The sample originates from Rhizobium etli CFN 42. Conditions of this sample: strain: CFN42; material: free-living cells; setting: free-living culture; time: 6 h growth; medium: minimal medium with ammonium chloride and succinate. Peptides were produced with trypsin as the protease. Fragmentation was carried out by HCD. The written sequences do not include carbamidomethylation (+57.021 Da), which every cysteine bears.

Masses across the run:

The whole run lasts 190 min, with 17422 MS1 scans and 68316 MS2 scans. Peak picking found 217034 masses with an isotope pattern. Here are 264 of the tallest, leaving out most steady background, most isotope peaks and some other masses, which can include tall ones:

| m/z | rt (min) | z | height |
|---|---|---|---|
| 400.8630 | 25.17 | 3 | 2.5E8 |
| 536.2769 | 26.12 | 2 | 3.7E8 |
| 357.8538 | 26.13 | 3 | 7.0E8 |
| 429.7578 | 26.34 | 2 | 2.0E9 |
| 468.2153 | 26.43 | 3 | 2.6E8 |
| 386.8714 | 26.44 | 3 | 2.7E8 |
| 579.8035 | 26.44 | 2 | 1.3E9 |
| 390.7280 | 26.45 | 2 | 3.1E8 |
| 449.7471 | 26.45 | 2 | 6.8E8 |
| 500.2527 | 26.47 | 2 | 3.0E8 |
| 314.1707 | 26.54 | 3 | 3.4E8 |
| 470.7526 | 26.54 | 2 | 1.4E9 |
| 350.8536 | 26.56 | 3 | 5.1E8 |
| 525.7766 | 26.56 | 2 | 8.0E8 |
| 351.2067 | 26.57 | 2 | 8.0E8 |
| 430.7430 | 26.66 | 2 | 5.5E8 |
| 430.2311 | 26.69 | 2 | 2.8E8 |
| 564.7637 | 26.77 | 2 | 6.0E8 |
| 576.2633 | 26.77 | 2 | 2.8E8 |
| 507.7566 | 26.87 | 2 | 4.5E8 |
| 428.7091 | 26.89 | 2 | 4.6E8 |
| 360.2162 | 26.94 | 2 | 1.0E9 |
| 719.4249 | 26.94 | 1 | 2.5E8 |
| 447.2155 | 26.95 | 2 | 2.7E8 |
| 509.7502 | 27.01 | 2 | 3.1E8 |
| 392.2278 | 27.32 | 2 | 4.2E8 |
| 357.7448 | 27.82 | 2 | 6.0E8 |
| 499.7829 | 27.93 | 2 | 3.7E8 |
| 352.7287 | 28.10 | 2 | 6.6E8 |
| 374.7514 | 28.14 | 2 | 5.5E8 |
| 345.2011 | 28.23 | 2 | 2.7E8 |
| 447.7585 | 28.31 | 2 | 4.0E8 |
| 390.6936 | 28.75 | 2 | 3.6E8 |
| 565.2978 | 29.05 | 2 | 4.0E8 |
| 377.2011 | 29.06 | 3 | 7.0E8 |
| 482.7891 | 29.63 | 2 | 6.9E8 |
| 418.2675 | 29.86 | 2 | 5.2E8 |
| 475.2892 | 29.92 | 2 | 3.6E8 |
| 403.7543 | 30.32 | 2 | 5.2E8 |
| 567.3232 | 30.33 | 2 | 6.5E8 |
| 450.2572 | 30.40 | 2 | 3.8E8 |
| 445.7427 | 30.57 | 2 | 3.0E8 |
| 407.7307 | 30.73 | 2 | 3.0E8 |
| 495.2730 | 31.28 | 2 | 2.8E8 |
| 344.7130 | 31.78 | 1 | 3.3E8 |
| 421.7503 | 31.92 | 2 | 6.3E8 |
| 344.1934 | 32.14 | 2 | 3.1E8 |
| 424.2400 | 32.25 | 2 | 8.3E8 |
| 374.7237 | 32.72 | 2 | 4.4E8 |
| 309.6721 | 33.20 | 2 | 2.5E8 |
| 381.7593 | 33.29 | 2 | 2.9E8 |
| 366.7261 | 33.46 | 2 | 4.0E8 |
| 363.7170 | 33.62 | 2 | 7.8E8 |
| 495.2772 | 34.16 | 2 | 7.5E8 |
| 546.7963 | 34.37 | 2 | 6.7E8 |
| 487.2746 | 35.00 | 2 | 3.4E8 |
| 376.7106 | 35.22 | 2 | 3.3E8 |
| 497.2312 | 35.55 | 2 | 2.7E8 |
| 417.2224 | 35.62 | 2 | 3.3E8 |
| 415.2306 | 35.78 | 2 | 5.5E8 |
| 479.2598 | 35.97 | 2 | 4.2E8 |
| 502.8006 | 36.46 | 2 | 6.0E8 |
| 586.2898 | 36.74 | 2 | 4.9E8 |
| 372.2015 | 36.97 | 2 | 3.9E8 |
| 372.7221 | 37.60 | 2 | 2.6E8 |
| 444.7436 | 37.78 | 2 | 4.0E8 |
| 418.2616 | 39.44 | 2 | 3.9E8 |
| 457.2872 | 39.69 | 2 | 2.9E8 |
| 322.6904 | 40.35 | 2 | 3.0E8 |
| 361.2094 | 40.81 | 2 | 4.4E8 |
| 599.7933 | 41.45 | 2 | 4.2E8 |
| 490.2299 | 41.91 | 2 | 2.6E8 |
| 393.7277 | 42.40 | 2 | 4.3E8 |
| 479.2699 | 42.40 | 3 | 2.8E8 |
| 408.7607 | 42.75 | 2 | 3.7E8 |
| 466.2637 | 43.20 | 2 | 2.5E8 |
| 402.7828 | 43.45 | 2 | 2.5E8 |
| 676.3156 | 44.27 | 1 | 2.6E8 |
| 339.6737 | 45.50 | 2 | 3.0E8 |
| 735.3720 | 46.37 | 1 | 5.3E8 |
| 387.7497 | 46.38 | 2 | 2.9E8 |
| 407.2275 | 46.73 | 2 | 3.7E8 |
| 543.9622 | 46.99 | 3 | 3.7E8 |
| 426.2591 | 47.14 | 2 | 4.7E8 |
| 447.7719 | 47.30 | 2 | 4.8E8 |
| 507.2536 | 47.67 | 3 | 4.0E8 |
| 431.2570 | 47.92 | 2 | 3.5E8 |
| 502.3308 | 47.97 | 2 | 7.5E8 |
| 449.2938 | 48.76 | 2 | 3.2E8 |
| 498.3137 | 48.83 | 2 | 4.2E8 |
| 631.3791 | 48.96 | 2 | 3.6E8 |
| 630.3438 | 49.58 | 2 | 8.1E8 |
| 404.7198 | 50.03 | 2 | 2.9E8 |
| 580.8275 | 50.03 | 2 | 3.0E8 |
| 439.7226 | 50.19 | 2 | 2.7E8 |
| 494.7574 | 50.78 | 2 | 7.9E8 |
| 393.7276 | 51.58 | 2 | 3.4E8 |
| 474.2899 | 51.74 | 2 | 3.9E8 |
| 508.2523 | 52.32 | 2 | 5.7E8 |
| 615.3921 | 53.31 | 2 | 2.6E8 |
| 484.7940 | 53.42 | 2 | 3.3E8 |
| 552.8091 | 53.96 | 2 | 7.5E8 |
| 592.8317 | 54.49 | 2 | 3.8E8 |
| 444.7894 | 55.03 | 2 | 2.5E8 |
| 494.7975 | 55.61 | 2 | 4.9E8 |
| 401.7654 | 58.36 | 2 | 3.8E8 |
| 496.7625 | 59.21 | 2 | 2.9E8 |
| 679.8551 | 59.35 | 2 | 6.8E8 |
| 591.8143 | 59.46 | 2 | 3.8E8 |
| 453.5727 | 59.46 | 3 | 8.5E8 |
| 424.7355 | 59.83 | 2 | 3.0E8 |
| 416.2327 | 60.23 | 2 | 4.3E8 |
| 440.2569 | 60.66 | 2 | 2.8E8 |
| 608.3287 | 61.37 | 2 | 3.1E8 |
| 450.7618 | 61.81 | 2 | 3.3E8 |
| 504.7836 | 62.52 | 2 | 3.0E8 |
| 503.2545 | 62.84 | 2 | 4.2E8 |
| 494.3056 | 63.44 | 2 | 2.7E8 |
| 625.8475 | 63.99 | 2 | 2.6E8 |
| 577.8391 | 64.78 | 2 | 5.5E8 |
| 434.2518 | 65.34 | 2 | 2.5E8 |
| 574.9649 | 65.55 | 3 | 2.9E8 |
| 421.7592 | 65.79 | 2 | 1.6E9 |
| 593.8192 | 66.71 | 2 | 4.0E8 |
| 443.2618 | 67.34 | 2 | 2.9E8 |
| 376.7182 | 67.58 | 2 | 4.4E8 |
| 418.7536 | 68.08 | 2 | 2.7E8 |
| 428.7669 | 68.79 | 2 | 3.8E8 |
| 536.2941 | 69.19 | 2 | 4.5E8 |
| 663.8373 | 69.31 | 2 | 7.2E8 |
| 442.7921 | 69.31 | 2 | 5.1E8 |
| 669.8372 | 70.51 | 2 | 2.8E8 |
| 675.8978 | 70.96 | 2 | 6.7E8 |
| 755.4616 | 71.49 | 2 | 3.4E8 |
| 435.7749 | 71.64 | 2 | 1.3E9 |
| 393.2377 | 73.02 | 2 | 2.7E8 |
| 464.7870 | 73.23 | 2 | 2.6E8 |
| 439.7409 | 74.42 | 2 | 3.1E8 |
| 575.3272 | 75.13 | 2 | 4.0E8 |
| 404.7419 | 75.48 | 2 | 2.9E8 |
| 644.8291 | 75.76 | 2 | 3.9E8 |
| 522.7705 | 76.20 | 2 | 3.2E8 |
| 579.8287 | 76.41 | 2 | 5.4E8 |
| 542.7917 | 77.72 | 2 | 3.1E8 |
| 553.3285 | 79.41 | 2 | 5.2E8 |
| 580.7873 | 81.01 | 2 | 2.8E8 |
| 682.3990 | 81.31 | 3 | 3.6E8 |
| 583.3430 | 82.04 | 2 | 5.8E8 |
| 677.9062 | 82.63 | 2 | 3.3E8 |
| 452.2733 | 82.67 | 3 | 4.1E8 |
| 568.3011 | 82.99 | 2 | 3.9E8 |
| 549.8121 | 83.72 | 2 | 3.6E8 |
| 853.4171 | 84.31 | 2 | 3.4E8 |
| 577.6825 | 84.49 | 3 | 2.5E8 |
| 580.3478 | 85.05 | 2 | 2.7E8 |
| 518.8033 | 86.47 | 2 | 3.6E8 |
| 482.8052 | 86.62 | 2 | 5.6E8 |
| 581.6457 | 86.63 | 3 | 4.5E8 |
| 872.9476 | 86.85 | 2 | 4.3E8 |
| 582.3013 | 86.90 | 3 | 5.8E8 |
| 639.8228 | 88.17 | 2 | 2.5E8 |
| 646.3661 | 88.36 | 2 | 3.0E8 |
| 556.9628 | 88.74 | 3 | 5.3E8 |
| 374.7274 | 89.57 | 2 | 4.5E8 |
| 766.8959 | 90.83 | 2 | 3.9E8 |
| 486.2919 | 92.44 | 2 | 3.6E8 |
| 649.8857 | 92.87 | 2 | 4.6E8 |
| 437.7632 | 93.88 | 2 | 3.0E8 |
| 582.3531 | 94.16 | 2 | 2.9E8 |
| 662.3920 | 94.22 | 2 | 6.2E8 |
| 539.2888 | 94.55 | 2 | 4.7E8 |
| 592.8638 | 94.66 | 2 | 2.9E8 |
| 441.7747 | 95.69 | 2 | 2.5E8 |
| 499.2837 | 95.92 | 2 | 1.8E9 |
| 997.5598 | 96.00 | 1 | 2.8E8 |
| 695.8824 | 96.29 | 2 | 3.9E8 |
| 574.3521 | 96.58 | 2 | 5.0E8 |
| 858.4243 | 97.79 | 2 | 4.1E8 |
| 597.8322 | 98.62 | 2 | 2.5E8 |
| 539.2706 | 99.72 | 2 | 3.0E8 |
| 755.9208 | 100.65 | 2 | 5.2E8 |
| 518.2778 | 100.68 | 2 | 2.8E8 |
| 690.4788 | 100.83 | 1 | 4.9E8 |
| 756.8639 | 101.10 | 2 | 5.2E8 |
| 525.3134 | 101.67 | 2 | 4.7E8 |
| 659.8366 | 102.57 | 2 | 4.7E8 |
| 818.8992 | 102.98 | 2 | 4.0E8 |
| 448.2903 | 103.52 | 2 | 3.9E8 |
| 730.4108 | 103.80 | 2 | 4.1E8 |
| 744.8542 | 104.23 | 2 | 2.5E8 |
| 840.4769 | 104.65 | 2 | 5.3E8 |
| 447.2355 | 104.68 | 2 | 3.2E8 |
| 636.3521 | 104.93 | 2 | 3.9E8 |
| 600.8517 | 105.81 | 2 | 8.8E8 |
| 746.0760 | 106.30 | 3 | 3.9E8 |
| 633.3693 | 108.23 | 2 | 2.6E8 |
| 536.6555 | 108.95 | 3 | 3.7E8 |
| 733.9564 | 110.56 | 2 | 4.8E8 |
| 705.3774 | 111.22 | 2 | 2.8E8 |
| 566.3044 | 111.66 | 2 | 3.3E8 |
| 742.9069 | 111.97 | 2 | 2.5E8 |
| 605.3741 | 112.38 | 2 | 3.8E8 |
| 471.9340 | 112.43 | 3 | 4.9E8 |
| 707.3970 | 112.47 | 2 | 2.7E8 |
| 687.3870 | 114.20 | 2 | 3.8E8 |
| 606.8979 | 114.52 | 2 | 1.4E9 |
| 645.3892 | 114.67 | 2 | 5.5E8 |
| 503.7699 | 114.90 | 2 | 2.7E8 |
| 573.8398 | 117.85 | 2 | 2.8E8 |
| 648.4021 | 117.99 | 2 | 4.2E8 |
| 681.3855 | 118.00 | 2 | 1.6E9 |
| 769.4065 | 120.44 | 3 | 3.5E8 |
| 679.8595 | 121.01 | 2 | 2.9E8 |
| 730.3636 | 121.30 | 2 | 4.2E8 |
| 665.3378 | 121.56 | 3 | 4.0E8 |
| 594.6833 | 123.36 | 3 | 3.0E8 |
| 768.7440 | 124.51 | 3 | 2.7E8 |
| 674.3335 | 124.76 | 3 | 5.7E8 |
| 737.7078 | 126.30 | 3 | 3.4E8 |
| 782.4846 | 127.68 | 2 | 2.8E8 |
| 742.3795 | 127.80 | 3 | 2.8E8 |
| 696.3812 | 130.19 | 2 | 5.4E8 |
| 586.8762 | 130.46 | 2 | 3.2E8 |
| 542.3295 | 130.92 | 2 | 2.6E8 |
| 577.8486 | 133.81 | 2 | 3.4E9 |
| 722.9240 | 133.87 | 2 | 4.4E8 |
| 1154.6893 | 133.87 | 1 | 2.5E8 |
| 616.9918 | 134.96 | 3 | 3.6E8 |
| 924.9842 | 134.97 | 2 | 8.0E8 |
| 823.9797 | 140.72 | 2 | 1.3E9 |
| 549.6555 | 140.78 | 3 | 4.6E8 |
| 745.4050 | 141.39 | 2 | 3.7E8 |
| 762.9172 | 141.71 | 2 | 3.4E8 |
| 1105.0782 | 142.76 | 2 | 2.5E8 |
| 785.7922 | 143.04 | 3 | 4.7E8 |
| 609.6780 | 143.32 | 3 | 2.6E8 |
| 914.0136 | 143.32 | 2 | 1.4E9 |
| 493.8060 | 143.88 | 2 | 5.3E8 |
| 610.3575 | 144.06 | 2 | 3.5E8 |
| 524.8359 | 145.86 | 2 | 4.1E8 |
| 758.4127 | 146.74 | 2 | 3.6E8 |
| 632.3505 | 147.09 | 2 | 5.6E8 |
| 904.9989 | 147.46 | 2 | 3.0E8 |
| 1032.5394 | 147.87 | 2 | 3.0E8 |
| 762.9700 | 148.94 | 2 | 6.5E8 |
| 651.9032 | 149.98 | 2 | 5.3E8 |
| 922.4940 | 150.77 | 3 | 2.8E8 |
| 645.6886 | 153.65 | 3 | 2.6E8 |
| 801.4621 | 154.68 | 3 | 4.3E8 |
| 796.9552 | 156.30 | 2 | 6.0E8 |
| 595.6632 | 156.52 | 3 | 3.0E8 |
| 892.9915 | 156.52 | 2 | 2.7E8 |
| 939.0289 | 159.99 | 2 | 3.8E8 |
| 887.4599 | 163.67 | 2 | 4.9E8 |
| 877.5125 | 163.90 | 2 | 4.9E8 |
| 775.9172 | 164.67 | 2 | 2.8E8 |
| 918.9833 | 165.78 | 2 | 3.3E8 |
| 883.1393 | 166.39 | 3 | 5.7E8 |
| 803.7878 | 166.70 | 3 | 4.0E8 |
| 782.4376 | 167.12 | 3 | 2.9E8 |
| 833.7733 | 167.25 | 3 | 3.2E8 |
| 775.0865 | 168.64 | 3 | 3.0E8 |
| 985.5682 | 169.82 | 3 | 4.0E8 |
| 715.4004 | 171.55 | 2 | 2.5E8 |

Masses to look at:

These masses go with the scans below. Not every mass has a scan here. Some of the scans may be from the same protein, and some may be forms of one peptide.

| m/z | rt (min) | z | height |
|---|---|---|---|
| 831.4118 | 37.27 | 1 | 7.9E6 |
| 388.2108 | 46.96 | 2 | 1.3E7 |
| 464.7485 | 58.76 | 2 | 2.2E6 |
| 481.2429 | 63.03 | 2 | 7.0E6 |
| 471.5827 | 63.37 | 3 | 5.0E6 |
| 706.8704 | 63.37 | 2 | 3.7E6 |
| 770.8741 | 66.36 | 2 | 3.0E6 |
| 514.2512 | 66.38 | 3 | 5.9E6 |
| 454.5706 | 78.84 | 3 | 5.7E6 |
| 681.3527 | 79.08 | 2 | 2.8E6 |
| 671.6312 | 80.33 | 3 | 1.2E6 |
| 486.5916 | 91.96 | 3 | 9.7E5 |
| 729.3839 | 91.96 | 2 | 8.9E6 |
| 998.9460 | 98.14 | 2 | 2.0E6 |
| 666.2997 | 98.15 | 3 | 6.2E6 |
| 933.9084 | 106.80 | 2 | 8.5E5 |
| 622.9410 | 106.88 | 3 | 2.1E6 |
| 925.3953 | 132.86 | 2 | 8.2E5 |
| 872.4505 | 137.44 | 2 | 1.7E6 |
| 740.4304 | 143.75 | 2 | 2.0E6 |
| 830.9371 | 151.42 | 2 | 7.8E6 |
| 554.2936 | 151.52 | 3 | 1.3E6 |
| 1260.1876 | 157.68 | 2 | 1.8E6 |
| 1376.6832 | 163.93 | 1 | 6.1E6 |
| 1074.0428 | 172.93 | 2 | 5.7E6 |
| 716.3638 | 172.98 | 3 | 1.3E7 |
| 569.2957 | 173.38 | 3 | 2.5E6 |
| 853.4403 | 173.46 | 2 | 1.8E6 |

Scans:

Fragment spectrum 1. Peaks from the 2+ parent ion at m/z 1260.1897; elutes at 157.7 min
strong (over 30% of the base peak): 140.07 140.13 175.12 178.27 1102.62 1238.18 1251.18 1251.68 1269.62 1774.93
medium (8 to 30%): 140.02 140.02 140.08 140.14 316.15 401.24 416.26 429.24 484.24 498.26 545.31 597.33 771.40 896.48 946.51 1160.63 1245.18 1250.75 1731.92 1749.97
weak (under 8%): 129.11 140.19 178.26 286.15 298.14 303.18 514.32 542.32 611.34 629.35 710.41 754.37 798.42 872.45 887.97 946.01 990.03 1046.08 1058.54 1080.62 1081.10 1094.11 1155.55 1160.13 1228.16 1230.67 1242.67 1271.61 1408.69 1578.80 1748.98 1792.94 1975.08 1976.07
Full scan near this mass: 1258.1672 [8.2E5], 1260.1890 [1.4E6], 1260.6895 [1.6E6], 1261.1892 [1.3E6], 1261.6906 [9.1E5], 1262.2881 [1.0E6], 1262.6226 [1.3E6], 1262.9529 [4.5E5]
Leading candidate: LSDILSVPVAVRPNWTPEEIQR
Assignment confidence: confident, 99%
Fragment assignments: 175.12 is y1, 286.15 is y2-NH3, 298.14 is b3-H2O, 303.18 is y2, 316.15 is b3, 401.24 is a4, 416.26 is y3, 429.24 is b4, 514.32 is a5, 542.32 is b5, 545.31 is y4, 611.34 is b6-H2O, 629.35 is b6, 710.41 is b7-H2O, 754.37 is y6-NH3, 771.40 is y6, 798.42 is y13 2+, 872.45 is y7, 887.97 is y15-NH3 2+, 896.48 is y15 2+, 946.01 is y16 2+, 946.51 is y16 2+ M+1, 1046.08 is y18 2+, 1058.54 is y8, 1094.11 is y19-NH3 2+, 1102.62 is y19 2+, 1155.55 is y9-NH3, 1160.13 is y20 2+, 1160.63 is y20 2+ M+1, 1250.75 is b12, 1251.18 is parent-H2O 2+, 1251.68 is parent-NH3 2+, 1269.62 is y10, 1408.69 is y11-NH3, 1578.80 is y13-NH3, 1748.98 is b16, 1774.93 is y15-NH3, 1975.08 is b18, 1976.07 is b18 M+1

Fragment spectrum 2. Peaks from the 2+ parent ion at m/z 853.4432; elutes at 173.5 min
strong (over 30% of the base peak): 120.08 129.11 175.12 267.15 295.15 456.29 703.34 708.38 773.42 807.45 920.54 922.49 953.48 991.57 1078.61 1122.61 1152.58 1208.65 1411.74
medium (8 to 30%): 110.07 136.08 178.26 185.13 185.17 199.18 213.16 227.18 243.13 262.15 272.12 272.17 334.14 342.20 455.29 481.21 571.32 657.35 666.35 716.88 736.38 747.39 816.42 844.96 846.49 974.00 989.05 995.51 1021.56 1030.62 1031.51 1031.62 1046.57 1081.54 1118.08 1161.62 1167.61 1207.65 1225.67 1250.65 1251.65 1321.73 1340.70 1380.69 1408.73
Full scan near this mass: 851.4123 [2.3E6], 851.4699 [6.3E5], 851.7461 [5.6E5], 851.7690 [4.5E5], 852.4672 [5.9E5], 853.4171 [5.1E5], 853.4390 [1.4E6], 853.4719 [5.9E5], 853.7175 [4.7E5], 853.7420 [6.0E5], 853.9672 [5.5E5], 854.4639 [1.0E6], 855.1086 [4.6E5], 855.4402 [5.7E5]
Leading candidate: FFADFSAIVHDLAPR
Assignment confidence: confident, 99%
Fragment assignments: 110.07 is Imm-H, 120.08 is Imm-F, 175.12 is y1, 267.15 is a2, 272.17 is y2, 295.15 is b2, 334.14 is int FAD, 456.29 is y4, 481.21 is b4, 571.32 is y5, 708.38 is y6, 807.45 is y7, 920.54 is y8, 991.57 is y9, 1078.61 is y10, 1208.65 is y11-NH3, 1225.67 is y11, 1340.70 is y12, 1411.74 is y13
Probably co-isolated: LVLEVAQHLGENEVR (2+), giving 213.16 is b2, 455.29 is b4, 703.34 is y6, 816.42 is y7, 953.48 is y8, 1081.54 is y9, 1152.58 is y10, 1251.65 is y11, 1380.69 is y12

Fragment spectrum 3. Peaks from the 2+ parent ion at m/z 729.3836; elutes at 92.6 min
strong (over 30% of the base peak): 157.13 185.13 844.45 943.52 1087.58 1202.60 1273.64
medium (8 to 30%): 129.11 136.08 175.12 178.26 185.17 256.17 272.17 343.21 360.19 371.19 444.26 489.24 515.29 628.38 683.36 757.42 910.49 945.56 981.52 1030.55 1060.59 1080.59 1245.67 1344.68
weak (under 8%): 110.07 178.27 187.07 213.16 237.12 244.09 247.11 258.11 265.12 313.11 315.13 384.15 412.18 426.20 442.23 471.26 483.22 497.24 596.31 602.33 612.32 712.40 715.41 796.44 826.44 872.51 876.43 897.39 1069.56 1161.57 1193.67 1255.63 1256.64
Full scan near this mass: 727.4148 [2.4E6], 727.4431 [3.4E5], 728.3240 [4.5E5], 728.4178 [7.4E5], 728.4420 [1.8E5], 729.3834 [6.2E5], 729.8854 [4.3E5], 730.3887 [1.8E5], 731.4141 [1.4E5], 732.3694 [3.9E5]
Leading candidate: IAADGSVSELATAPR
Assignment confidence: confident, 99%
Fragment assignments: 157.13 is a2, 175.12 is y1, 185.13 is b2, 187.07 is int AD, 244.09 is int ADG, 256.17 is b3, 258.11 is int AAD, 272.17 is y2, 315.13 is int AADG, 343.21 is y3, 371.19 is b4, 444.26 is y4, 497.24 is b6-H2O, 515.29 is y5, 596.31 is b7-H2O, 628.38 is y6, 757.42 is y7, 826.44 is y8-H2O, 844.45 is y8, 943.52 is y9, 1030.55 is y10, 1069.56 is y11-H2O, 1087.58 is y11, 1202.60 is y12, 1255.63 is y13-H2O, 1256.64 is y13-H2O M+1, 1273.64 is y13, 1344.68 is y14

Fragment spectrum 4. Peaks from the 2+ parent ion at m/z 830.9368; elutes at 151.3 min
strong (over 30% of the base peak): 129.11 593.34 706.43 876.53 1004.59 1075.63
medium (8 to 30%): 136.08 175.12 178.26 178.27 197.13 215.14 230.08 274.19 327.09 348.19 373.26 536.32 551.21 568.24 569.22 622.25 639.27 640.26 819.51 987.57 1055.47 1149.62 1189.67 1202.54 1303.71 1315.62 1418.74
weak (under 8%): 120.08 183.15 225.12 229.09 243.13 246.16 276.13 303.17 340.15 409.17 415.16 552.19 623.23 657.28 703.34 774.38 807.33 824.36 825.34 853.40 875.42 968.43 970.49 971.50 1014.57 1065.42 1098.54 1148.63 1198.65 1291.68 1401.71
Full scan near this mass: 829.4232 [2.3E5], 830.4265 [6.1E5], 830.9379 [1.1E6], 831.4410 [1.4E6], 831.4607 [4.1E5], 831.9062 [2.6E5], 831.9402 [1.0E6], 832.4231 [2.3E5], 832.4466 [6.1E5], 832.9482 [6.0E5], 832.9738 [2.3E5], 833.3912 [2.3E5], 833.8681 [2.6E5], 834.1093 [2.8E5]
Leading candidate: ELDNNAQGILGYVVR
Assignment confidence: confident, 99%
Fragment assignments: 136.08 is Imm-Y, 175.12 is y1, 215.14 is a2, 225.12 is b2-H2O, 229.09 is int NN, 230.08 is int DN, 243.13 is b2, 274.19 is y2, 340.15 is b3-H2O, 373.26 is y3, 415.16 is int DNNA, 536.32 is y4, 568.24 is b5-H2O, 569.22 is b5-NH3, 593.34 is y5, 639.27 is b6-H2O, 640.26 is b6-NH3, 657.28 is b6, 706.43 is y6, 819.51 is y7, 824.36 is b8-H2O, 825.34 is b8-NH3, 876.53 is y8, 987.57 is y9-NH3, 1004.59 is y9, 1075.63 is y10, 1189.67 is y11, 1303.71 is y12, 1401.71 is y13-NH3, 1418.74 is y13

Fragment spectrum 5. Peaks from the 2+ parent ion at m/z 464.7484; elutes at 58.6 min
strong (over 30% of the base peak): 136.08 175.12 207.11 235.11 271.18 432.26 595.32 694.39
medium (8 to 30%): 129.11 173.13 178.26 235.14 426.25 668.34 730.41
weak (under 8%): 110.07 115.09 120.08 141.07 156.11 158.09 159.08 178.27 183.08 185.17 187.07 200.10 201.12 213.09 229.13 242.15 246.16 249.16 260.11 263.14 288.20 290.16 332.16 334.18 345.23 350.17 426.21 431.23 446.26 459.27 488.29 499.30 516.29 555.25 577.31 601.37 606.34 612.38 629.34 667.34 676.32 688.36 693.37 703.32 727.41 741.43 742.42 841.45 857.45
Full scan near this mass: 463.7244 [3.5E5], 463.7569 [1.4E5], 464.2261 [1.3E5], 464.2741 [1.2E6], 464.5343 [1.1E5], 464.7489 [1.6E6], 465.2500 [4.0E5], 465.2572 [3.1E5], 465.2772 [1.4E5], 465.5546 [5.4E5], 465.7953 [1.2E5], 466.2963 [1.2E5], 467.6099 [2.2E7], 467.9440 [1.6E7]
Leading candidate: AYVYSVAR
Assignment confidence: confident, 99%
Fragment assignments: 136.08 is Imm-Y, 158.09 is y1-NH3, 175.12 is y1, 207.11 is a2, 229.13 is y2-NH3, 235.11 is b2, 235.14 is int YV-CO, 246.16 is y2, 263.14 is int YV, 332.16 is int VYS-H2O, 334.18 is b3, 345.23 is y3, 350.17 is int VYS, 432.26 is y4, 577.31 is y5-H2O, 595.32 is y5, 694.39 is y6, 857.45 is y7

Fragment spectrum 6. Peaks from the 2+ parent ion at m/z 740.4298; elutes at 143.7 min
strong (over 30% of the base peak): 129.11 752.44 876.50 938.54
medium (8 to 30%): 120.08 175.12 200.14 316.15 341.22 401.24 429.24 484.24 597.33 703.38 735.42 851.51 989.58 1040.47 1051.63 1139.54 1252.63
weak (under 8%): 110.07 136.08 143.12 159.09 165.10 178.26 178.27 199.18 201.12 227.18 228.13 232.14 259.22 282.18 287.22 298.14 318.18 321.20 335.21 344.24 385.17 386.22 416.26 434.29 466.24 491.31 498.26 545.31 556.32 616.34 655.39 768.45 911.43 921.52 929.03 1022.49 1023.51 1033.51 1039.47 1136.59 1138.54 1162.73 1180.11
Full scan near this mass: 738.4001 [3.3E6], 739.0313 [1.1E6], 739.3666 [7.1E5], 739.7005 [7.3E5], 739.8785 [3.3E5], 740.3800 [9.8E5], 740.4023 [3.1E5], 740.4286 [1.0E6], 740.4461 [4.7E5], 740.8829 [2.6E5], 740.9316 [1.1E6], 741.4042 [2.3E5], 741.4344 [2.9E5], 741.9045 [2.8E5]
Leading candidate: LSDILSVPVAVRPN
Assignment confidence: confident, 99%
Fragment assignments: 201.12 is b2, 298.14 is b3-H2O, 316.15 is b3, 386.22 is y3, 401.24 is a4, 429.24 is b4, 556.32 is y5, 655.39 is y6, 735.42 is y7-NH3, 752.44 is y7, 851.51 is y8, 921.52 is y9-NH3, 938.54 is y9, 1051.63 is y10

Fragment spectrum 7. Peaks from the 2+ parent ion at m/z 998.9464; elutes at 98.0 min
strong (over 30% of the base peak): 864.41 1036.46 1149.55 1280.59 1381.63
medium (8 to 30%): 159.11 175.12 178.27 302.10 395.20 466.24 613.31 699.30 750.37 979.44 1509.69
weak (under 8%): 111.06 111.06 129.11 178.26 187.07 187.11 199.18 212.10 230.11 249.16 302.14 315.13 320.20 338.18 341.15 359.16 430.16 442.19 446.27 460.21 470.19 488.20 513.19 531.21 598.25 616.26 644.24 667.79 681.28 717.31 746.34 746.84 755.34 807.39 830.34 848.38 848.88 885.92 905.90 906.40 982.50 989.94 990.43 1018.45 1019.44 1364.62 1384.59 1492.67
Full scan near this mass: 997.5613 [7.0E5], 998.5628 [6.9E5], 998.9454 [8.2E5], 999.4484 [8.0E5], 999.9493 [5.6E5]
Leading candidate: SVDGEQTMLGDGGHFAGYR
Assignment confidence: confident, 99%
Fragment assignments: 159.11 is a2, 175.12 is y1, 187.07 is int GE, 187.11 is b2, 212.10 is int QT-H2O, 230.11 is int QT, 302.10 is int DGE, 302.14 is b3, 315.13 is int GEQ, 338.18 is y2, 341.15 is b4-H2O, 359.16 is b4, 395.20 is y3, 430.16 is int DGEQ, 460.21 is a5, 466.24 is y4, 470.19 is b5-H2O, 488.20 is b5, 598.25 is b6-H2O, 613.31 is y5, 616.26 is b6, 699.30 is b7-H2O, 717.31 is b7, 746.34 is y14-H2O 2+, 746.84 is y14-NH3 2+, 750.37 is y6, 807.39 is y7, 830.34 is b8-H2O, 848.38 is y16 2+, 848.88 is y16 2+ M+1, 864.41 is y8, 905.90 is y17 2+, 906.40 is y17 2+ M+1, 979.44 is y9, 989.94 is parent-H2O 2+, 990.43 is parent-NH3 2+, 1018.45 is b10, 1019.44 is y10-NH3, 1036.46 is y10, 1149.55 is y11, 1280.59 is y12, 1364.62 is y13-NH3, 1381.63 is y13, 1384.59 is b14, 1492.67 is y14-NH3, 1509.69 is y14

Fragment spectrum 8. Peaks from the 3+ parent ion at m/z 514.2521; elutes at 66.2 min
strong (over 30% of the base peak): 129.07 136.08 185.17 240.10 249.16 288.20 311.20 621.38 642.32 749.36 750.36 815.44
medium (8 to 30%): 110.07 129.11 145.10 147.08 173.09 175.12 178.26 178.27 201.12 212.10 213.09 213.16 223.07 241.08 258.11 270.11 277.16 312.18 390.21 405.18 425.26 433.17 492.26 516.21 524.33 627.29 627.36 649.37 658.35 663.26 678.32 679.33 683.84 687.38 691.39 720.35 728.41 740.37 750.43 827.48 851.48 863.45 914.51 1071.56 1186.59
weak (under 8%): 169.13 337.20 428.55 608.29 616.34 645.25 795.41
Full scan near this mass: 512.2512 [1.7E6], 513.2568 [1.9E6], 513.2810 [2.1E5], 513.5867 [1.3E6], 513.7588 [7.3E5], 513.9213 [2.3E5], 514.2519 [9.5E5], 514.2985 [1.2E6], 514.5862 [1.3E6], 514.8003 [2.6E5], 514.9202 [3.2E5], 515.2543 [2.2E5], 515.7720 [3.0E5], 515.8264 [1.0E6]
Leading candidate: EQPN[Deamidated]GYTEPVLHR
Assignment confidence: confident, 98%
Fragment assignments: 110.07 is Imm-H, 136.08 is Imm-Y, 175.12 is y1, 240.10 is b2-H2O, 241.08 is b2-NH3, 258.11 is b2, 270.11 is int PN[Deamidated]G, 311.20 is y5 2+, 312.18 is y2, 425.26 is y3, 428.55 is y11 3+, 433.17 is int PN[Deamidated]GY, 524.33 is y4, 621.38 is y5, 642.32 is y11 2+, 663.26 is int PN[Deamidated]GYTE, 750.43 is y6, 851.48 is y7, 1071.56 is y9, 1186.59 is y10

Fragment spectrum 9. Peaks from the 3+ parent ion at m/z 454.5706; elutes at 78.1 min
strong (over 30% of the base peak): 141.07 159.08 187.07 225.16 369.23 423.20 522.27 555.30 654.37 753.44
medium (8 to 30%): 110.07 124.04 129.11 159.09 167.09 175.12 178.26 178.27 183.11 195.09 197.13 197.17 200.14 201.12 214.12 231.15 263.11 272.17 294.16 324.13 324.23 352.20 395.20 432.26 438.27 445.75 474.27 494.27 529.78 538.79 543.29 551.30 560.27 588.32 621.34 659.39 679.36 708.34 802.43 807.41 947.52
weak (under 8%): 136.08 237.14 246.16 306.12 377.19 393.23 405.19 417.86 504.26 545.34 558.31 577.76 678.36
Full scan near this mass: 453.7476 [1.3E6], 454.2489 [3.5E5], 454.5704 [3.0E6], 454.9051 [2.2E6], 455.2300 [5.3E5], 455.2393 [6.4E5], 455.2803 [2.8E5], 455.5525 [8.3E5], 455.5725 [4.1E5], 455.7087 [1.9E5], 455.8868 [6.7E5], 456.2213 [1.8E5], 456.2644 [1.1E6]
Leading candidate: GEVEGHVVWPPR
Assignment confidence: confident, 99%
Fragment assignments: 110.07 is Imm-H, 159.08 is a2, 159.09 is Imm-W, 167.09 is int GH-CO, 175.12 is y1, 187.07 is b2, 195.09 is int GH, 237.14 is int HV, 272.17 is y2, 294.16 is int GHV, 306.12 is int EGH-H2O, 324.13 is int EGH, 352.20 is y3-NH3, 369.23 is y3, 393.23 is int GHVV, 423.20 is int VEGH, 445.75 is y7 2+, 474.27 is y8 2+, 529.78 is y9-H2O 2+, 538.79 is y9 2+, 555.30 is y4, 588.32 is y10 2+, 654.37 is y5, 753.44 is y6, 947.52 is y8

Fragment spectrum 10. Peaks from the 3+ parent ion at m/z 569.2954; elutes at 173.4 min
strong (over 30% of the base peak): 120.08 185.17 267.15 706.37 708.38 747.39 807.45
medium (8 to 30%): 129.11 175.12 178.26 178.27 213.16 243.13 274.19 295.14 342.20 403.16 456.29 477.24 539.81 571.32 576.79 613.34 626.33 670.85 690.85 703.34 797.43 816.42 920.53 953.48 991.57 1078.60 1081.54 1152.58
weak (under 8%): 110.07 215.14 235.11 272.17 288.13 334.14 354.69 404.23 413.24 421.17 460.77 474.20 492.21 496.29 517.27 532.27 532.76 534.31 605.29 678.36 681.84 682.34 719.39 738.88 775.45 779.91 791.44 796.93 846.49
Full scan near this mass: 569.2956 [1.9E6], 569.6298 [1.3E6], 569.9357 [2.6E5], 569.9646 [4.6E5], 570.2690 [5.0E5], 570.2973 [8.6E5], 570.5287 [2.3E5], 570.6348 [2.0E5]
Same neutral mass as scan 2, in a different charge state and at about the same time. Recurring here: scan 2's y2, y4, y5, y6, y7, y8, y9 and y10.
Leading candidate: FFADFSAIVHDLAPR
Assignment confidence: confident, 99%
Fragment assignments: 110.07 is Imm-H, 120.08 is Imm-F, 175.12 is y1, 235.11 is int FS, 267.15 is a2, 272.17 is y2, 295.14 is b2, 334.14 is int FAD, 354.69 is y6 2+, 404.23 is y7 2+, 421.17 is int ADFS, 456.29 is y4, 460.77 is y8 2+, 496.29 is y9 2+, 539.81 is y10 2+, 571.32 is y5, 613.34 is y11 2+, 670.85 is y12 2+, 682.34 is b12 2+, 706.37 is y13 2+, 708.38 is y6, 779.91 is y14 2+, 807.45 is y7, 920.53 is y8, 991.57 is y9, 1078.60 is y10
Probably co-isolated: LVLEVAQHLGENEVR (3+), giving 213.16 is b2, 274.19 is y2, 517.27 is y4, 703.34 is y6, 816.42 is y7, 953.48 is y8, 1081.54 is y9, 1152.58 is y10

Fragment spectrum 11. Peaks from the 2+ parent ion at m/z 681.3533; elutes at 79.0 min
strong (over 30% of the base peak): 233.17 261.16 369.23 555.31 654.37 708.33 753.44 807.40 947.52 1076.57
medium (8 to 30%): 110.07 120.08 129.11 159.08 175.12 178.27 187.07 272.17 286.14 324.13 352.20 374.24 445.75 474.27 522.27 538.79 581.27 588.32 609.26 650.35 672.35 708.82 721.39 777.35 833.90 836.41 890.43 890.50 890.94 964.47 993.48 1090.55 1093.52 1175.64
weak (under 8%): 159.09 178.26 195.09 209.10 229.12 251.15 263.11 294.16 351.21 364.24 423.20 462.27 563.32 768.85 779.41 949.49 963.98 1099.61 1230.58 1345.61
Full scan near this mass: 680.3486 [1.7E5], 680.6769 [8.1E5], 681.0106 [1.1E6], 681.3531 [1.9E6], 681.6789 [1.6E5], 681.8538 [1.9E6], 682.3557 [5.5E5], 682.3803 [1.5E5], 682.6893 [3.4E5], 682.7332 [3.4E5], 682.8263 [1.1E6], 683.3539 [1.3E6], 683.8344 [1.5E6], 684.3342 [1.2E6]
The same neutral mass as scan 9, at another charge. Shared peaks include scan 9's y4, y5, y6, y7 2+, y8, y8 2+, y9 2+ and y10 2+.
Leading candidate: GEVEGHVVWPPR
Assignment confidence: confident, 99%
Fragment assignments: 110.07 is Imm-H, 159.08 is a2, 159.09 is Imm-W, 175.12 is y1, 187.07 is b2, 195.09 is int GH, 229.12 is int EV, 272.17 is y2, 286.14 is b3, 294.16 is int GHV, 324.13 is int EGH, 351.21 is y3-H2O, 352.20 is y3-NH3, 369.23 is y3, 423.20 is int VEGH, 445.75 is y7 2+, 474.27 is y8 2+, 538.79 is y9 2+, 555.31 is y4, 581.27 is a6, 588.32 is y10 2+, 609.26 is b6, 654.37 is y5, 672.35 is parent-H2O 2+, 708.33 is b7, 753.44 is y6, 779.41 is a8, 807.40 is b8, 890.50 is y7, 947.52 is y8, 993.48 is b9, 1076.57 is y9, 1175.64 is y10

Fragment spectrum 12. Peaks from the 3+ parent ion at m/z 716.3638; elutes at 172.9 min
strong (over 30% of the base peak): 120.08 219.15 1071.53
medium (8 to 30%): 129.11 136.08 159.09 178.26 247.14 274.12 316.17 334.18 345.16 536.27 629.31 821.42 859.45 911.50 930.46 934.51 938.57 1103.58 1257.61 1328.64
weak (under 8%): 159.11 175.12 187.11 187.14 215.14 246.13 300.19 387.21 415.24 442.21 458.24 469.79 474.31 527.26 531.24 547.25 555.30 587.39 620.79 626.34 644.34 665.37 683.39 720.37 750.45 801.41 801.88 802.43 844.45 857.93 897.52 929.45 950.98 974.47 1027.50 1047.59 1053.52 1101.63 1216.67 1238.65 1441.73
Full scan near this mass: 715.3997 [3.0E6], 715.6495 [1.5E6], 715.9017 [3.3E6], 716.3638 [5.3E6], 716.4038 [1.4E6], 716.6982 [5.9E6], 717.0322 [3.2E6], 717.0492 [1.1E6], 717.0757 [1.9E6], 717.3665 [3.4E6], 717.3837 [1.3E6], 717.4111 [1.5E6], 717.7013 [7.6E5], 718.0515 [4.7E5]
Leading candidate: FVSVLCLAWPDGHTELFR
Assignment confidence: confident, 99%
Fragment assignments: 120.08 is Imm-F, 159.09 is Imm-W, 159.11 is int VS-CO, 175.12 is y1, 187.11 is int VS, 219.15 is a2, 246.13 is int LC-CO, 247.14 is b2, 274.12 is int LC, 300.19 is int SVL, 316.17 is b3-H2O, 334.18 is b3, 345.16 is int CLA, 387.21 is int LCL, 415.24 is b4-H2O, 458.24 is int LCLA, 527.26 is y9-H2O 2+, 531.24 is int CLAW, 536.27 is y9 2+, 620.79 is y10-NH3 2+, 629.31 is y10 2+, 665.37 is y5, 802.43 is y6, 857.93 is y14 2+, 859.45 is y7, 950.98 is y16 2+, 974.47 is y8, 1053.52 is y9-H2O, 1071.53 is y9, 1257.61 is y10, 1328.64 is y11, 1441.73 is y12

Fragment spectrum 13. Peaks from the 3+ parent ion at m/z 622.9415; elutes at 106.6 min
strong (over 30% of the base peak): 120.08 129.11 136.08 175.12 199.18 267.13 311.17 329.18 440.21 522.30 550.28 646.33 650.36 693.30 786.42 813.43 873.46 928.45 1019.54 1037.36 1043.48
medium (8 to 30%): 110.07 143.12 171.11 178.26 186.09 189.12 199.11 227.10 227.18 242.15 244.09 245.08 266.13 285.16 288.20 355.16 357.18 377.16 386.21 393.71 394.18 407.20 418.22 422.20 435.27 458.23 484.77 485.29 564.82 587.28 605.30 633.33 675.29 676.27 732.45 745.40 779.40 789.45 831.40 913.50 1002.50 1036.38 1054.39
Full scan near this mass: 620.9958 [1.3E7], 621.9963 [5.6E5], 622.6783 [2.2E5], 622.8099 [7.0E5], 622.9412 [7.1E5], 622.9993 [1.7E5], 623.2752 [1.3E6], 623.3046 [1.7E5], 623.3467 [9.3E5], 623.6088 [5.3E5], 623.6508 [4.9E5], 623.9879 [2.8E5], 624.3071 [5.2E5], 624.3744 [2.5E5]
Leading candidate: QHGAPSDMDDYQSFLR
Assignment confidence: confident, 99%
Fragment assignments: 110.07 is Imm-H, 120.08 is Imm-F, 136.08 is Imm-Y, 175.12 is y1, 266.13 is b2, 288.20 is y2, 377.16 is b4-NH3, 394.18 is b4, 435.27 is y3, 522.30 is y4, 633.33 is y5-NH3, 650.36 is y5, 675.29 is b7-H2O, 676.27 is b7-NH3, 693.30 is b7, 813.43 is y6, 928.45 is y7, 1036.38 is b10-H2O, 1037.36 is b10-NH3, 1043.48 is y8, 1054.39 is b10

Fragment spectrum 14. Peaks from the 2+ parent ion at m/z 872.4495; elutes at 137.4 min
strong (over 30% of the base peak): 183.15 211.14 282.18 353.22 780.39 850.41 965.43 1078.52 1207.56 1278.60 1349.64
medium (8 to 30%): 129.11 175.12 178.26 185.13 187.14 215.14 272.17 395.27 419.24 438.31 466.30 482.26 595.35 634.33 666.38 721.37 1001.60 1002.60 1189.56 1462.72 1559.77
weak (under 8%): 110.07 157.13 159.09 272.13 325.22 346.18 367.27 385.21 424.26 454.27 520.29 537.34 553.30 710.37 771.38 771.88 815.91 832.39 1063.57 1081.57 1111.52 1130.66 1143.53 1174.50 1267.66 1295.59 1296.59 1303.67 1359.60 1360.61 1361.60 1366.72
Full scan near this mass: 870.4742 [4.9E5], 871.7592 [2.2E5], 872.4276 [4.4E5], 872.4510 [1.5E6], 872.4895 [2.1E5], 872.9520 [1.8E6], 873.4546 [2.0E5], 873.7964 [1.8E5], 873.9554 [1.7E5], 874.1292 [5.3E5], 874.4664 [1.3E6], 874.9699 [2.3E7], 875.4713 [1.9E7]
Leading candidate: IAPLAAEIDESNTFPR
Assignment confidence: confident, 99%
Fragment assignments: 157.13 is a2, 175.12 is y1, 183.15 is int PL-CO, 185.13 is b2, 211.14 is int PL, 272.13 is int AAE, 272.17 is y2, 282.18 is b3, 353.22 is int APLA, 367.27 is a4, 385.21 is int LAAE, 395.27 is b4, 419.24 is y3, 438.31 is a5, 466.30 is b5, 482.26 is int PLAAE, 520.29 is y4, 537.34 is b6, 595.35 is int PLAAEI, 634.33 is y5, 666.38 is b7, 721.37 is y6, 771.38 is y14-H2O 2+, 771.88 is y14-NH3 2+, 780.39 is y14 2+, 815.91 is y15 2+, 832.39 is y7-H2O, 850.41 is y7, 965.43 is y8, 1078.52 is y9, 1207.56 is y10, 1278.60 is y11, 1349.64 is y12, 1462.72 is y13, 1559.77 is y14

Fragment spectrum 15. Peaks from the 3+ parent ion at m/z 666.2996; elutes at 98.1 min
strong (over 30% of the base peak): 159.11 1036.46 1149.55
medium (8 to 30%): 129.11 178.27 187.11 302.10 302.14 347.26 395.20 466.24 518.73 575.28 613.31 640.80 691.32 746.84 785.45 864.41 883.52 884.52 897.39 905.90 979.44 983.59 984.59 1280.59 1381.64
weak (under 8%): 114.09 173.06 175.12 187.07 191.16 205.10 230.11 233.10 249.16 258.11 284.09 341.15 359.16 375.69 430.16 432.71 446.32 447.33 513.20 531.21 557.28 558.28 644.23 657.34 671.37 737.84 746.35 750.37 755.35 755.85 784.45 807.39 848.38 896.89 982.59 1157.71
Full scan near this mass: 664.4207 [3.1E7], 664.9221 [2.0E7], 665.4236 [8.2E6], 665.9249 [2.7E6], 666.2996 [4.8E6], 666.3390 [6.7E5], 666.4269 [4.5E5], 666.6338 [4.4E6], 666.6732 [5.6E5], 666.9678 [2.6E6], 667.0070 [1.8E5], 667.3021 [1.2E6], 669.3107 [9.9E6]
The same neutral mass as scan 7, in a different charge state and at about the same time. The peaks in common include that scan's y8, y9, y10, y11, y12, y13, y16 2+ and y17 2+.
Leading candidate: SVDGEQTMLGDGGHFAGYR
Assignment confidence: confident, 99%
Fragment assignments: 159.11 is a2, 173.06 is int DG, 175.12 is y1, 187.07 is int GE, 187.11 is b2, 205.10 is int TM-CO, 230.11 is int QT, 233.10 is int TM, 258.11 is int EQ, 284.09 is int DGE-H2O, 302.10 is int DGE, 302.14 is b3, 341.15 is b4-H2O, 359.16 is b4, 375.69 is y6 2+, 395.20 is y3, 430.16 is int DGEQ, 432.71 is y8 2+, 466.24 is y4, 518.73 is y10 2+, 575.28 is y11 2+, 613.31 is y5, 640.80 is y12 2+, 691.32 is y13 2+, 746.35 is y14-H2O 2+, 746.84 is y14-NH3 2+, 750.37 is y6, 755.35 is y14 2+, 755.85 is y14 2+ M+1, 807.39 is y7, 848.38 is y16 2+, 864.41 is y8, 896.89 is y17-H2O 2+, 897.39 is y17-NH3 2+, 905.90 is y17 2+, 979.44 is y9, 1036.46 is y10, 1149.55 is y11, 1280.59 is y12, 1381.64 is y13

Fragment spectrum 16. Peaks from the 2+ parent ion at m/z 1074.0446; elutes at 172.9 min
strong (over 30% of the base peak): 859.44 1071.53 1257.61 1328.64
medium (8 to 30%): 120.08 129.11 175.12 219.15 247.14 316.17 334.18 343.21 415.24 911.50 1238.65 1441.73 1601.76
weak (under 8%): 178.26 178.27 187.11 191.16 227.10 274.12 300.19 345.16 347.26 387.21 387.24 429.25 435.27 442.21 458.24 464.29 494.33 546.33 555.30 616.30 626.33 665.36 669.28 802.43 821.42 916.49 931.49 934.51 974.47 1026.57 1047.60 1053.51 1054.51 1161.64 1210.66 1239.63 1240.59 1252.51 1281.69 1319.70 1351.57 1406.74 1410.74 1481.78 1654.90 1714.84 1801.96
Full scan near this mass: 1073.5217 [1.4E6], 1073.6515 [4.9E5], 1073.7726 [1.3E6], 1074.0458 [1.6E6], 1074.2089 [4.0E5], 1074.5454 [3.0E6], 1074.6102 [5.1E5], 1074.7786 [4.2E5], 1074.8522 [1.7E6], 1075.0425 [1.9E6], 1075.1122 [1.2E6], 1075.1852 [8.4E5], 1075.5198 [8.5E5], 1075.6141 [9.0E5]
The same neutral mass as scan 12, at another charge and at about the same time. The peaks in common include scan 12's y1, y5, y7, y8, y9, y10, y11 and y12.
Leading candidate: FVSVLCLAWPDGHTELFR
Assignment confidence: confident, 99%
Fragment assignments: 120.08 is Imm-F, 175.12 is y1, 187.11 is int VS, 219.15 is a2, 247.14 is b2, 274.12 is int LC, 300.19 is int SVL, 316.17 is b3-H2O, 334.18 is b3, 345.16 is int CLA, 387.21 is int LCL, 415.24 is b4-H2O, 435.27 is y3, 458.24 is int LCLA, 546.33 is b5, 665.36 is y5, 859.44 is y7, 974.47 is y8, 1053.51 is y9-H2O, 1054.51 is y9-NH3, 1071.53 is y9, 1240.59 is y10-NH3, 1257.61 is y10, 1328.64 is y11, 1441.73 is y12, 1601.76 is y13, 1714.84 is y14

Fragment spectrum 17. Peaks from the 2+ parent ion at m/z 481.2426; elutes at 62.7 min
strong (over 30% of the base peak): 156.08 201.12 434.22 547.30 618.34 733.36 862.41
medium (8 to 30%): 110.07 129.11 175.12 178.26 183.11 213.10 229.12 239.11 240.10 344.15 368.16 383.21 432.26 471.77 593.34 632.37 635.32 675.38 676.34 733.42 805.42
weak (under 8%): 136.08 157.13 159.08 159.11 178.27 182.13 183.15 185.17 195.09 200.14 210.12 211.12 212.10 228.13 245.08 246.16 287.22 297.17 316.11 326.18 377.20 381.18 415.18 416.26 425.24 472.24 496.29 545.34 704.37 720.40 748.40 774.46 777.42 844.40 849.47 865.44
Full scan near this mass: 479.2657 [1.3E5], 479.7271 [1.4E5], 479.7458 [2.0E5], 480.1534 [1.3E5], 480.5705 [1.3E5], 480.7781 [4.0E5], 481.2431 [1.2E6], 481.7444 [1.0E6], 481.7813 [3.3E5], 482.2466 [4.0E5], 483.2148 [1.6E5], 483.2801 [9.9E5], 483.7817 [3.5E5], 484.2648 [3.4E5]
Leading candidate: VEDALGMAR
Assignment confidence: confident, 99%
Fragment assignments: 175.12 is y1, 201.12 is a2, 229.12 is b2, 245.08 is int ED, 246.16 is y2, 316.11 is int EDA, 344.15 is b3, 377.20 is y3, 415.18 is b4, 434.22 is y4, 472.24 is parent-H2O 2+, 547.30 is y5, 618.34 is y6, 733.36 is y7, 844.40 is y8-H2O, 862.41 is y8

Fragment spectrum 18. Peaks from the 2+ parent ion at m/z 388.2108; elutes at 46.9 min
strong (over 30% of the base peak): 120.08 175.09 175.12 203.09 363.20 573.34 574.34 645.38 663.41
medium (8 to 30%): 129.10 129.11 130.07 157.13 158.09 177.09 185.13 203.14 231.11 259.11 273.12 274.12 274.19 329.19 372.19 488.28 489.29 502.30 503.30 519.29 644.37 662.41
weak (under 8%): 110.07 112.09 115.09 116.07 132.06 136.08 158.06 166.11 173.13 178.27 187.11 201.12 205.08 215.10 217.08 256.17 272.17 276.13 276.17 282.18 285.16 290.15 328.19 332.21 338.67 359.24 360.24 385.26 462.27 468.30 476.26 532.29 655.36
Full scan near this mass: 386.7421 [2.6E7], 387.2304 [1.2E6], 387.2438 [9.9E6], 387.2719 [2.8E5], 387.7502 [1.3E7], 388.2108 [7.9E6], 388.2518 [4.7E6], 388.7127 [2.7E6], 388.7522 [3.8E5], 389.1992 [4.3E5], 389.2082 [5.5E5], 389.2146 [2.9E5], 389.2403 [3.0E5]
Leading candidate: MAAIVDR
Assignment confidence: leaning, 70%
Fragment assignments: 112.09 is Imm-R-NH3, 158.09 is y1-NH3, 175.09 is a2, 175.12 is y1, 203.09 is b2, 256.17 is int AAI, 273.12 is y2-NH3, 274.12 is b3, 290.15 is y2, 328.19 is int IVD, 372.19 is y3-NH3, 502.30 is y4, 573.34 is y5, 644.37 is y6

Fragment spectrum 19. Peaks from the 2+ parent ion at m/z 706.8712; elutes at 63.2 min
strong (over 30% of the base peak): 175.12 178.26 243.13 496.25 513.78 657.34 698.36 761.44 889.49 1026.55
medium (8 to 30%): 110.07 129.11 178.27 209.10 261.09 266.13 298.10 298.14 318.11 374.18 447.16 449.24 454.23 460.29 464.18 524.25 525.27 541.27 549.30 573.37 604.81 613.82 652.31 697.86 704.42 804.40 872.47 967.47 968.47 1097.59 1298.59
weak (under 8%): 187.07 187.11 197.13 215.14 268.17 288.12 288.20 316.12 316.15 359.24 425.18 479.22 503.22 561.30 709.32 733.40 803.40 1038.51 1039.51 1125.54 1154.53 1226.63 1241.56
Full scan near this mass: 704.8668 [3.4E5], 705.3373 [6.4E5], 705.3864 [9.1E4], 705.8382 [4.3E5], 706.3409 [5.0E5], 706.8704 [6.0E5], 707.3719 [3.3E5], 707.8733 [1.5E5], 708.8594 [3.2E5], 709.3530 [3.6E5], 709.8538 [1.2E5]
Leading candidate: VSEAHQGMLTAIR
Assignment confidence: confident, 99%
Fragment assignments: 110.07 is Imm-H, 175.12 is y1, 187.11 is b2, 197.13 is int LT-H2O, 209.10 is int AH, 215.14 is int LT, 266.13 is int HQ, 288.12 is int SEA, 288.20 is y2, 298.14 is b3-H2O, 316.15 is b3, 359.24 is y3, 425.18 is int SEAH, 460.29 is y4, 496.25 is a5, 513.78 is y9 2+, 524.25 is b5, 549.30 is y10 2+, 573.37 is y5, 604.81 is y11-H2O 2+, 613.82 is y11 2+, 652.31 is b6, 657.34 is y12 2+, 697.86 is parent-H2O 2+, 698.36 is parent-NH3 2+, 704.42 is y6, 709.32 is b7, 761.44 is y7, 872.47 is y8-NH3, 889.49 is y8, 1026.55 is y9, 1097.59 is y10, 1125.54 is b11, 1226.63 is y11

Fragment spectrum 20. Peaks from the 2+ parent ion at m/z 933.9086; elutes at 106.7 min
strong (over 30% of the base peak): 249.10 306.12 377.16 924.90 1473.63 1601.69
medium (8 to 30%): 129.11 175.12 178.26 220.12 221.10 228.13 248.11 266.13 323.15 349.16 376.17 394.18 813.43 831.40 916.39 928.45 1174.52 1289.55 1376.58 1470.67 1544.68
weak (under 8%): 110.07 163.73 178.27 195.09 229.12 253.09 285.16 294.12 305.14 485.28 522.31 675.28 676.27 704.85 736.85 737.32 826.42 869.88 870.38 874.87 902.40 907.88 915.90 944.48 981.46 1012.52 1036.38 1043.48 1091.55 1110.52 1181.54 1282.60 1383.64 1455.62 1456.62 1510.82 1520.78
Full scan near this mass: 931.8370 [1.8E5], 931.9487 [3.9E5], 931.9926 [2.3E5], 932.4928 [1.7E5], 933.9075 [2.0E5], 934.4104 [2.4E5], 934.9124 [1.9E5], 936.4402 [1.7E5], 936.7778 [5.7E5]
Same neutral mass as scan 13, in a different charge state and at about the same time. Recurring here: scan 13's b2, b4, y1, y4, y6, y7 and y8.
Leading candidate: QHGAPSDMDDYQSFLR
Assignment confidence: confident, 99%
Fragment assignments: 110.07 is Imm-H, 175.12 is y1, 195.09 is int HG, 248.11 is b2-H2O, 249.10 is b2-NH3, 266.13 is b2, 305.14 is b3-H2O, 306.12 is b3-NH3, 323.15 is b3, 376.17 is b4-H2O, 377.16 is b4-NH3, 394.18 is b4, 522.31 is y4, 675.28 is b7-H2O, 676.27 is b7-NH3, 737.32 is y12 2+, 813.43 is y6, 869.88 is y15 2+, 870.38 is y15 2+ M+1, 924.90 is parent-H2O 2+, 928.45 is y7, 1036.38 is b10-H2O, 1043.48 is y8, 1174.52 is y9, 1289.55 is y10, 1376.58 is y11, 1455.62 is y12-H2O, 1456.62 is y12-NH3, 1473.63 is y12, 1544.68 is y13, 1601.69 is y14

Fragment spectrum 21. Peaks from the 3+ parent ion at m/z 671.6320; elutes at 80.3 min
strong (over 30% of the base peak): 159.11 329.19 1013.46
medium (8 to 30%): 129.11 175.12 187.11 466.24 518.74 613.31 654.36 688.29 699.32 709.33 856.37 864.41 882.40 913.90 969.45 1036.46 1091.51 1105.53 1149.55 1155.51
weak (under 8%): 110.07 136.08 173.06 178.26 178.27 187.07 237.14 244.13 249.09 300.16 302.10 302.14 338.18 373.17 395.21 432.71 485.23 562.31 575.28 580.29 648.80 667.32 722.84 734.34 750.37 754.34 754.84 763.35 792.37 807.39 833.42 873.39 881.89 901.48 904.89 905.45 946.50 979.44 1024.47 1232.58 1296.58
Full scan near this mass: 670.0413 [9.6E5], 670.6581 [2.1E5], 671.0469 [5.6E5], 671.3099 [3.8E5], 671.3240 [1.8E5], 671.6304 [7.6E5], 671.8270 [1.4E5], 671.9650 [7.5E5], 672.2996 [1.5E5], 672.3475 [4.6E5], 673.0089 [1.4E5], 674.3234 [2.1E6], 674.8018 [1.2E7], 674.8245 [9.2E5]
Compared with scan 7, this peptide measures about 16.00 Da heavier. Recurring here: that scan's y4, y5, y6, y7, y8, y9, y10 and y11. Moved by the same mass, divided by the ion's charge: that scan's y12 to 1296.58, y17 2+ to 913.90.
Leading candidate: SVDGEQTM[Oxidation]LGDGGHFAGYR
Assignment confidence: confident, 99%
Fragment assignments: 110.07 is Imm-H, 136.08 is Imm-Y, 159.11 is a2, 173.06 is int DG, 175.12 is y1, 187.07 is int GE, 187.11 is b2, 249.09 is int TM[Oxidation], 302.10 is int DGE, 302.14 is b3, 338.18 is y2, 395.21 is y3, 432.71 is y8 2+, 466.24 is y4, 518.74 is y10 2+, 575.28 is y11 2+, 613.31 is y5, 648.80 is y12 2+, 667.32 is y13-CH4SO 2+, 699.32 is y13 2+, 750.37 is y6, 754.34 is y14-H2O 2+, 754.84 is y14-NH3 2+, 763.35 is y14 2+, 807.39 is y7, 864.41 is y8, 881.89 is y17-CH4SO 2+, 882.40 is y17-CH4SO 2+ M+1, 904.89 is y17-H2O 2+, 913.90 is y17 2+, 979.44 is y9, 1036.46 is y10, 1149.55 is y11, 1232.58 is y12-CH4SO, 1296.58 is y12

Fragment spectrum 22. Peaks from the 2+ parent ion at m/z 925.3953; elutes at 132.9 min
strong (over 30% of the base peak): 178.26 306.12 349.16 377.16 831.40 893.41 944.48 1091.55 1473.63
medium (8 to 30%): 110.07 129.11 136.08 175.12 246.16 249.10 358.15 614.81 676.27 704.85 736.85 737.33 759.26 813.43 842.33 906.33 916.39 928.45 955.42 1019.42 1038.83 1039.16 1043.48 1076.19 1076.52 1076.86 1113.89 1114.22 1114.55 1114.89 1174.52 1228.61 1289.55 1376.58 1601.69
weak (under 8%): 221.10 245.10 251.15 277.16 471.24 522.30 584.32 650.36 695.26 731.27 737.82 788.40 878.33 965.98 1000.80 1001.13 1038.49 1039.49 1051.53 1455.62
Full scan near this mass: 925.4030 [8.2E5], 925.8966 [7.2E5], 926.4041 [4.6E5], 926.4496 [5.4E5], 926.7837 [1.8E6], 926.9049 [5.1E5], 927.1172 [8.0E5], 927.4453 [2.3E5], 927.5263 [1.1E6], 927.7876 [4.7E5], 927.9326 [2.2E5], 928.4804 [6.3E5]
Against scan 20, this peptide measures about 17.03 Da lighter. The peaks in common include scan 20's y7, y8, y9, y10, y11, y12, y12 2+ and y14. Shifted by that mass: that scan's b2 to 249.10, b3 to 306.12, b4 to 377.16.
Leading candidate: [Gln->pyro-Glu]-QHGAPSDMDDYQSFLR
Assignment confidence: confident, 99%
Fragment assignments: 110.07 is Imm-H, 136.08 is Imm-Y, 175.12 is y1, 221.10 is a2, 249.10 is b2, 306.12 is b3, 349.16 is a4, 377.16 is b4, 522.30 is y4, 650.36 is y5, 676.27 is b7, 737.33 is y12 2+, 813.43 is y6, 916.39 is parent-H2O 2+, 928.45 is y7, 1043.48 is y8, 1174.52 is y9, 1289.55 is y10, 1376.58 is y11, 1455.62 is y12-H2O, 1473.63 is y12, 1601.69 is y14

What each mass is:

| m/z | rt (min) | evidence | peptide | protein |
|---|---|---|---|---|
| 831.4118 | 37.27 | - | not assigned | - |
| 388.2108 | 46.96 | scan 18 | MAAIVDR (uncertain) | glcB, if the peptide is right |
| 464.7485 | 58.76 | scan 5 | AYVYSVAR | ivdH |
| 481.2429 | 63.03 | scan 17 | VEDALGMAR | glcB |
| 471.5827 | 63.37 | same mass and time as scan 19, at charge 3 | VSEAHQGMLTAIR | Hypothetical conserved protein (Q2K455) |
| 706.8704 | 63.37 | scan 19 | VSEAHQGMLTAIR | Hypothetical conserved protein (Q2K455) |
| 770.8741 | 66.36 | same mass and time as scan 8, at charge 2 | EQPN[Deamidated]GYTEPVLHR | glcB |
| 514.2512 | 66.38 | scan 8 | EQPN[Deamidated]GYTEPVLHR | glcB |
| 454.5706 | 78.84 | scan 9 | GEVEGHVVWPPR | dITP/XTP pyrophosphatase (Q2KDA3) |
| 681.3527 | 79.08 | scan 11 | GEVEGHVVWPPR | dITP/XTP pyrophosphatase (Q2KDA3) |
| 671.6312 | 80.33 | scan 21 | SVDGEQTM[Oxidation]LGDGGHFAGYR | glcB |
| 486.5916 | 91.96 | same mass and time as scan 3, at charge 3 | IAADGSVSELATAPR | Hypothetical conserved protein (Q2K455) |
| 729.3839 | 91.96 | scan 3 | IAADGSVSELATAPR | Hypothetical conserved protein (Q2K455) |
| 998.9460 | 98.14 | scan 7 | SVDGEQTMLGDGGHFAGYR | glcB |
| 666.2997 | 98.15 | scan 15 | SVDGEQTMLGDGGHFAGYR | glcB |
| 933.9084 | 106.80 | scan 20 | QHGAPSDMDDYQSFLR | glcB |
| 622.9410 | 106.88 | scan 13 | QHGAPSDMDDYQSFLR | glcB |
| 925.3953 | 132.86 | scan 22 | [Gln->pyro-Glu]-QHGAPSDMDDYQSFLR | glcB |
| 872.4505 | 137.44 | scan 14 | IAPLAAEIDESNTFPR | ivdH |
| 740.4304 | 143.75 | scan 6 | LSDILSVPVAVRPN | glcB |
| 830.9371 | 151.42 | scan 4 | ELDNNAQGILGYVVR | glcB |
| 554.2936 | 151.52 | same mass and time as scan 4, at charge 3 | ELDNNAQGILGYVVR | glcB |
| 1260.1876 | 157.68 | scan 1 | LSDILSVPVAVRPNWTPEEIQR | glcB |
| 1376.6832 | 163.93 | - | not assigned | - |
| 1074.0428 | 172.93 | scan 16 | FVSVLCLAWPDGHTELFR | dITP/XTP pyrophosphatase (Q2KDA3) |
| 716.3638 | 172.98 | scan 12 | FVSVLCLAWPDGHTELFR | dITP/XTP pyrophosphatase (Q2KDA3) |
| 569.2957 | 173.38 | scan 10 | FFADFSAIVHDLAPR | glcB |
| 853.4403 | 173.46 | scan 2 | FFADFSAIVHDLAPR | glcB |

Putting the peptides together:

- Scans 1, 2, 4, 6, 7, 8, 10, 13, 15, 17, 20, 21 and 22: 8 peptides of Malate synthase G (glcB, Q2KE51). These scans cover residues 34-48, 69-84, 202-220, 412-420, 571-607 and 700-712 of its 723 residues. Scan 18 may belong here too.
- Scans 3 and 19: 2 peptides of Hypothetical conserved protein (RHE_CH03626, Q2K455). These scans cover residues 41-53 and 72-86 of its 329 residues.
- Scans 5 and 14: 2 peptides of Isovaleryl-CoA dehydrogenase, mitochondrial (ivdH, Q2K1A8). These scans cover residues 25-40 and 298-305 of its 381 residues.
- Scans 9, 11, 12 and 16: 2 peptides of dITP/XTP pyrophosphatase (RHE_CH00361, Q2KDA3). These scans cover residues 129-158 of its 214 residues.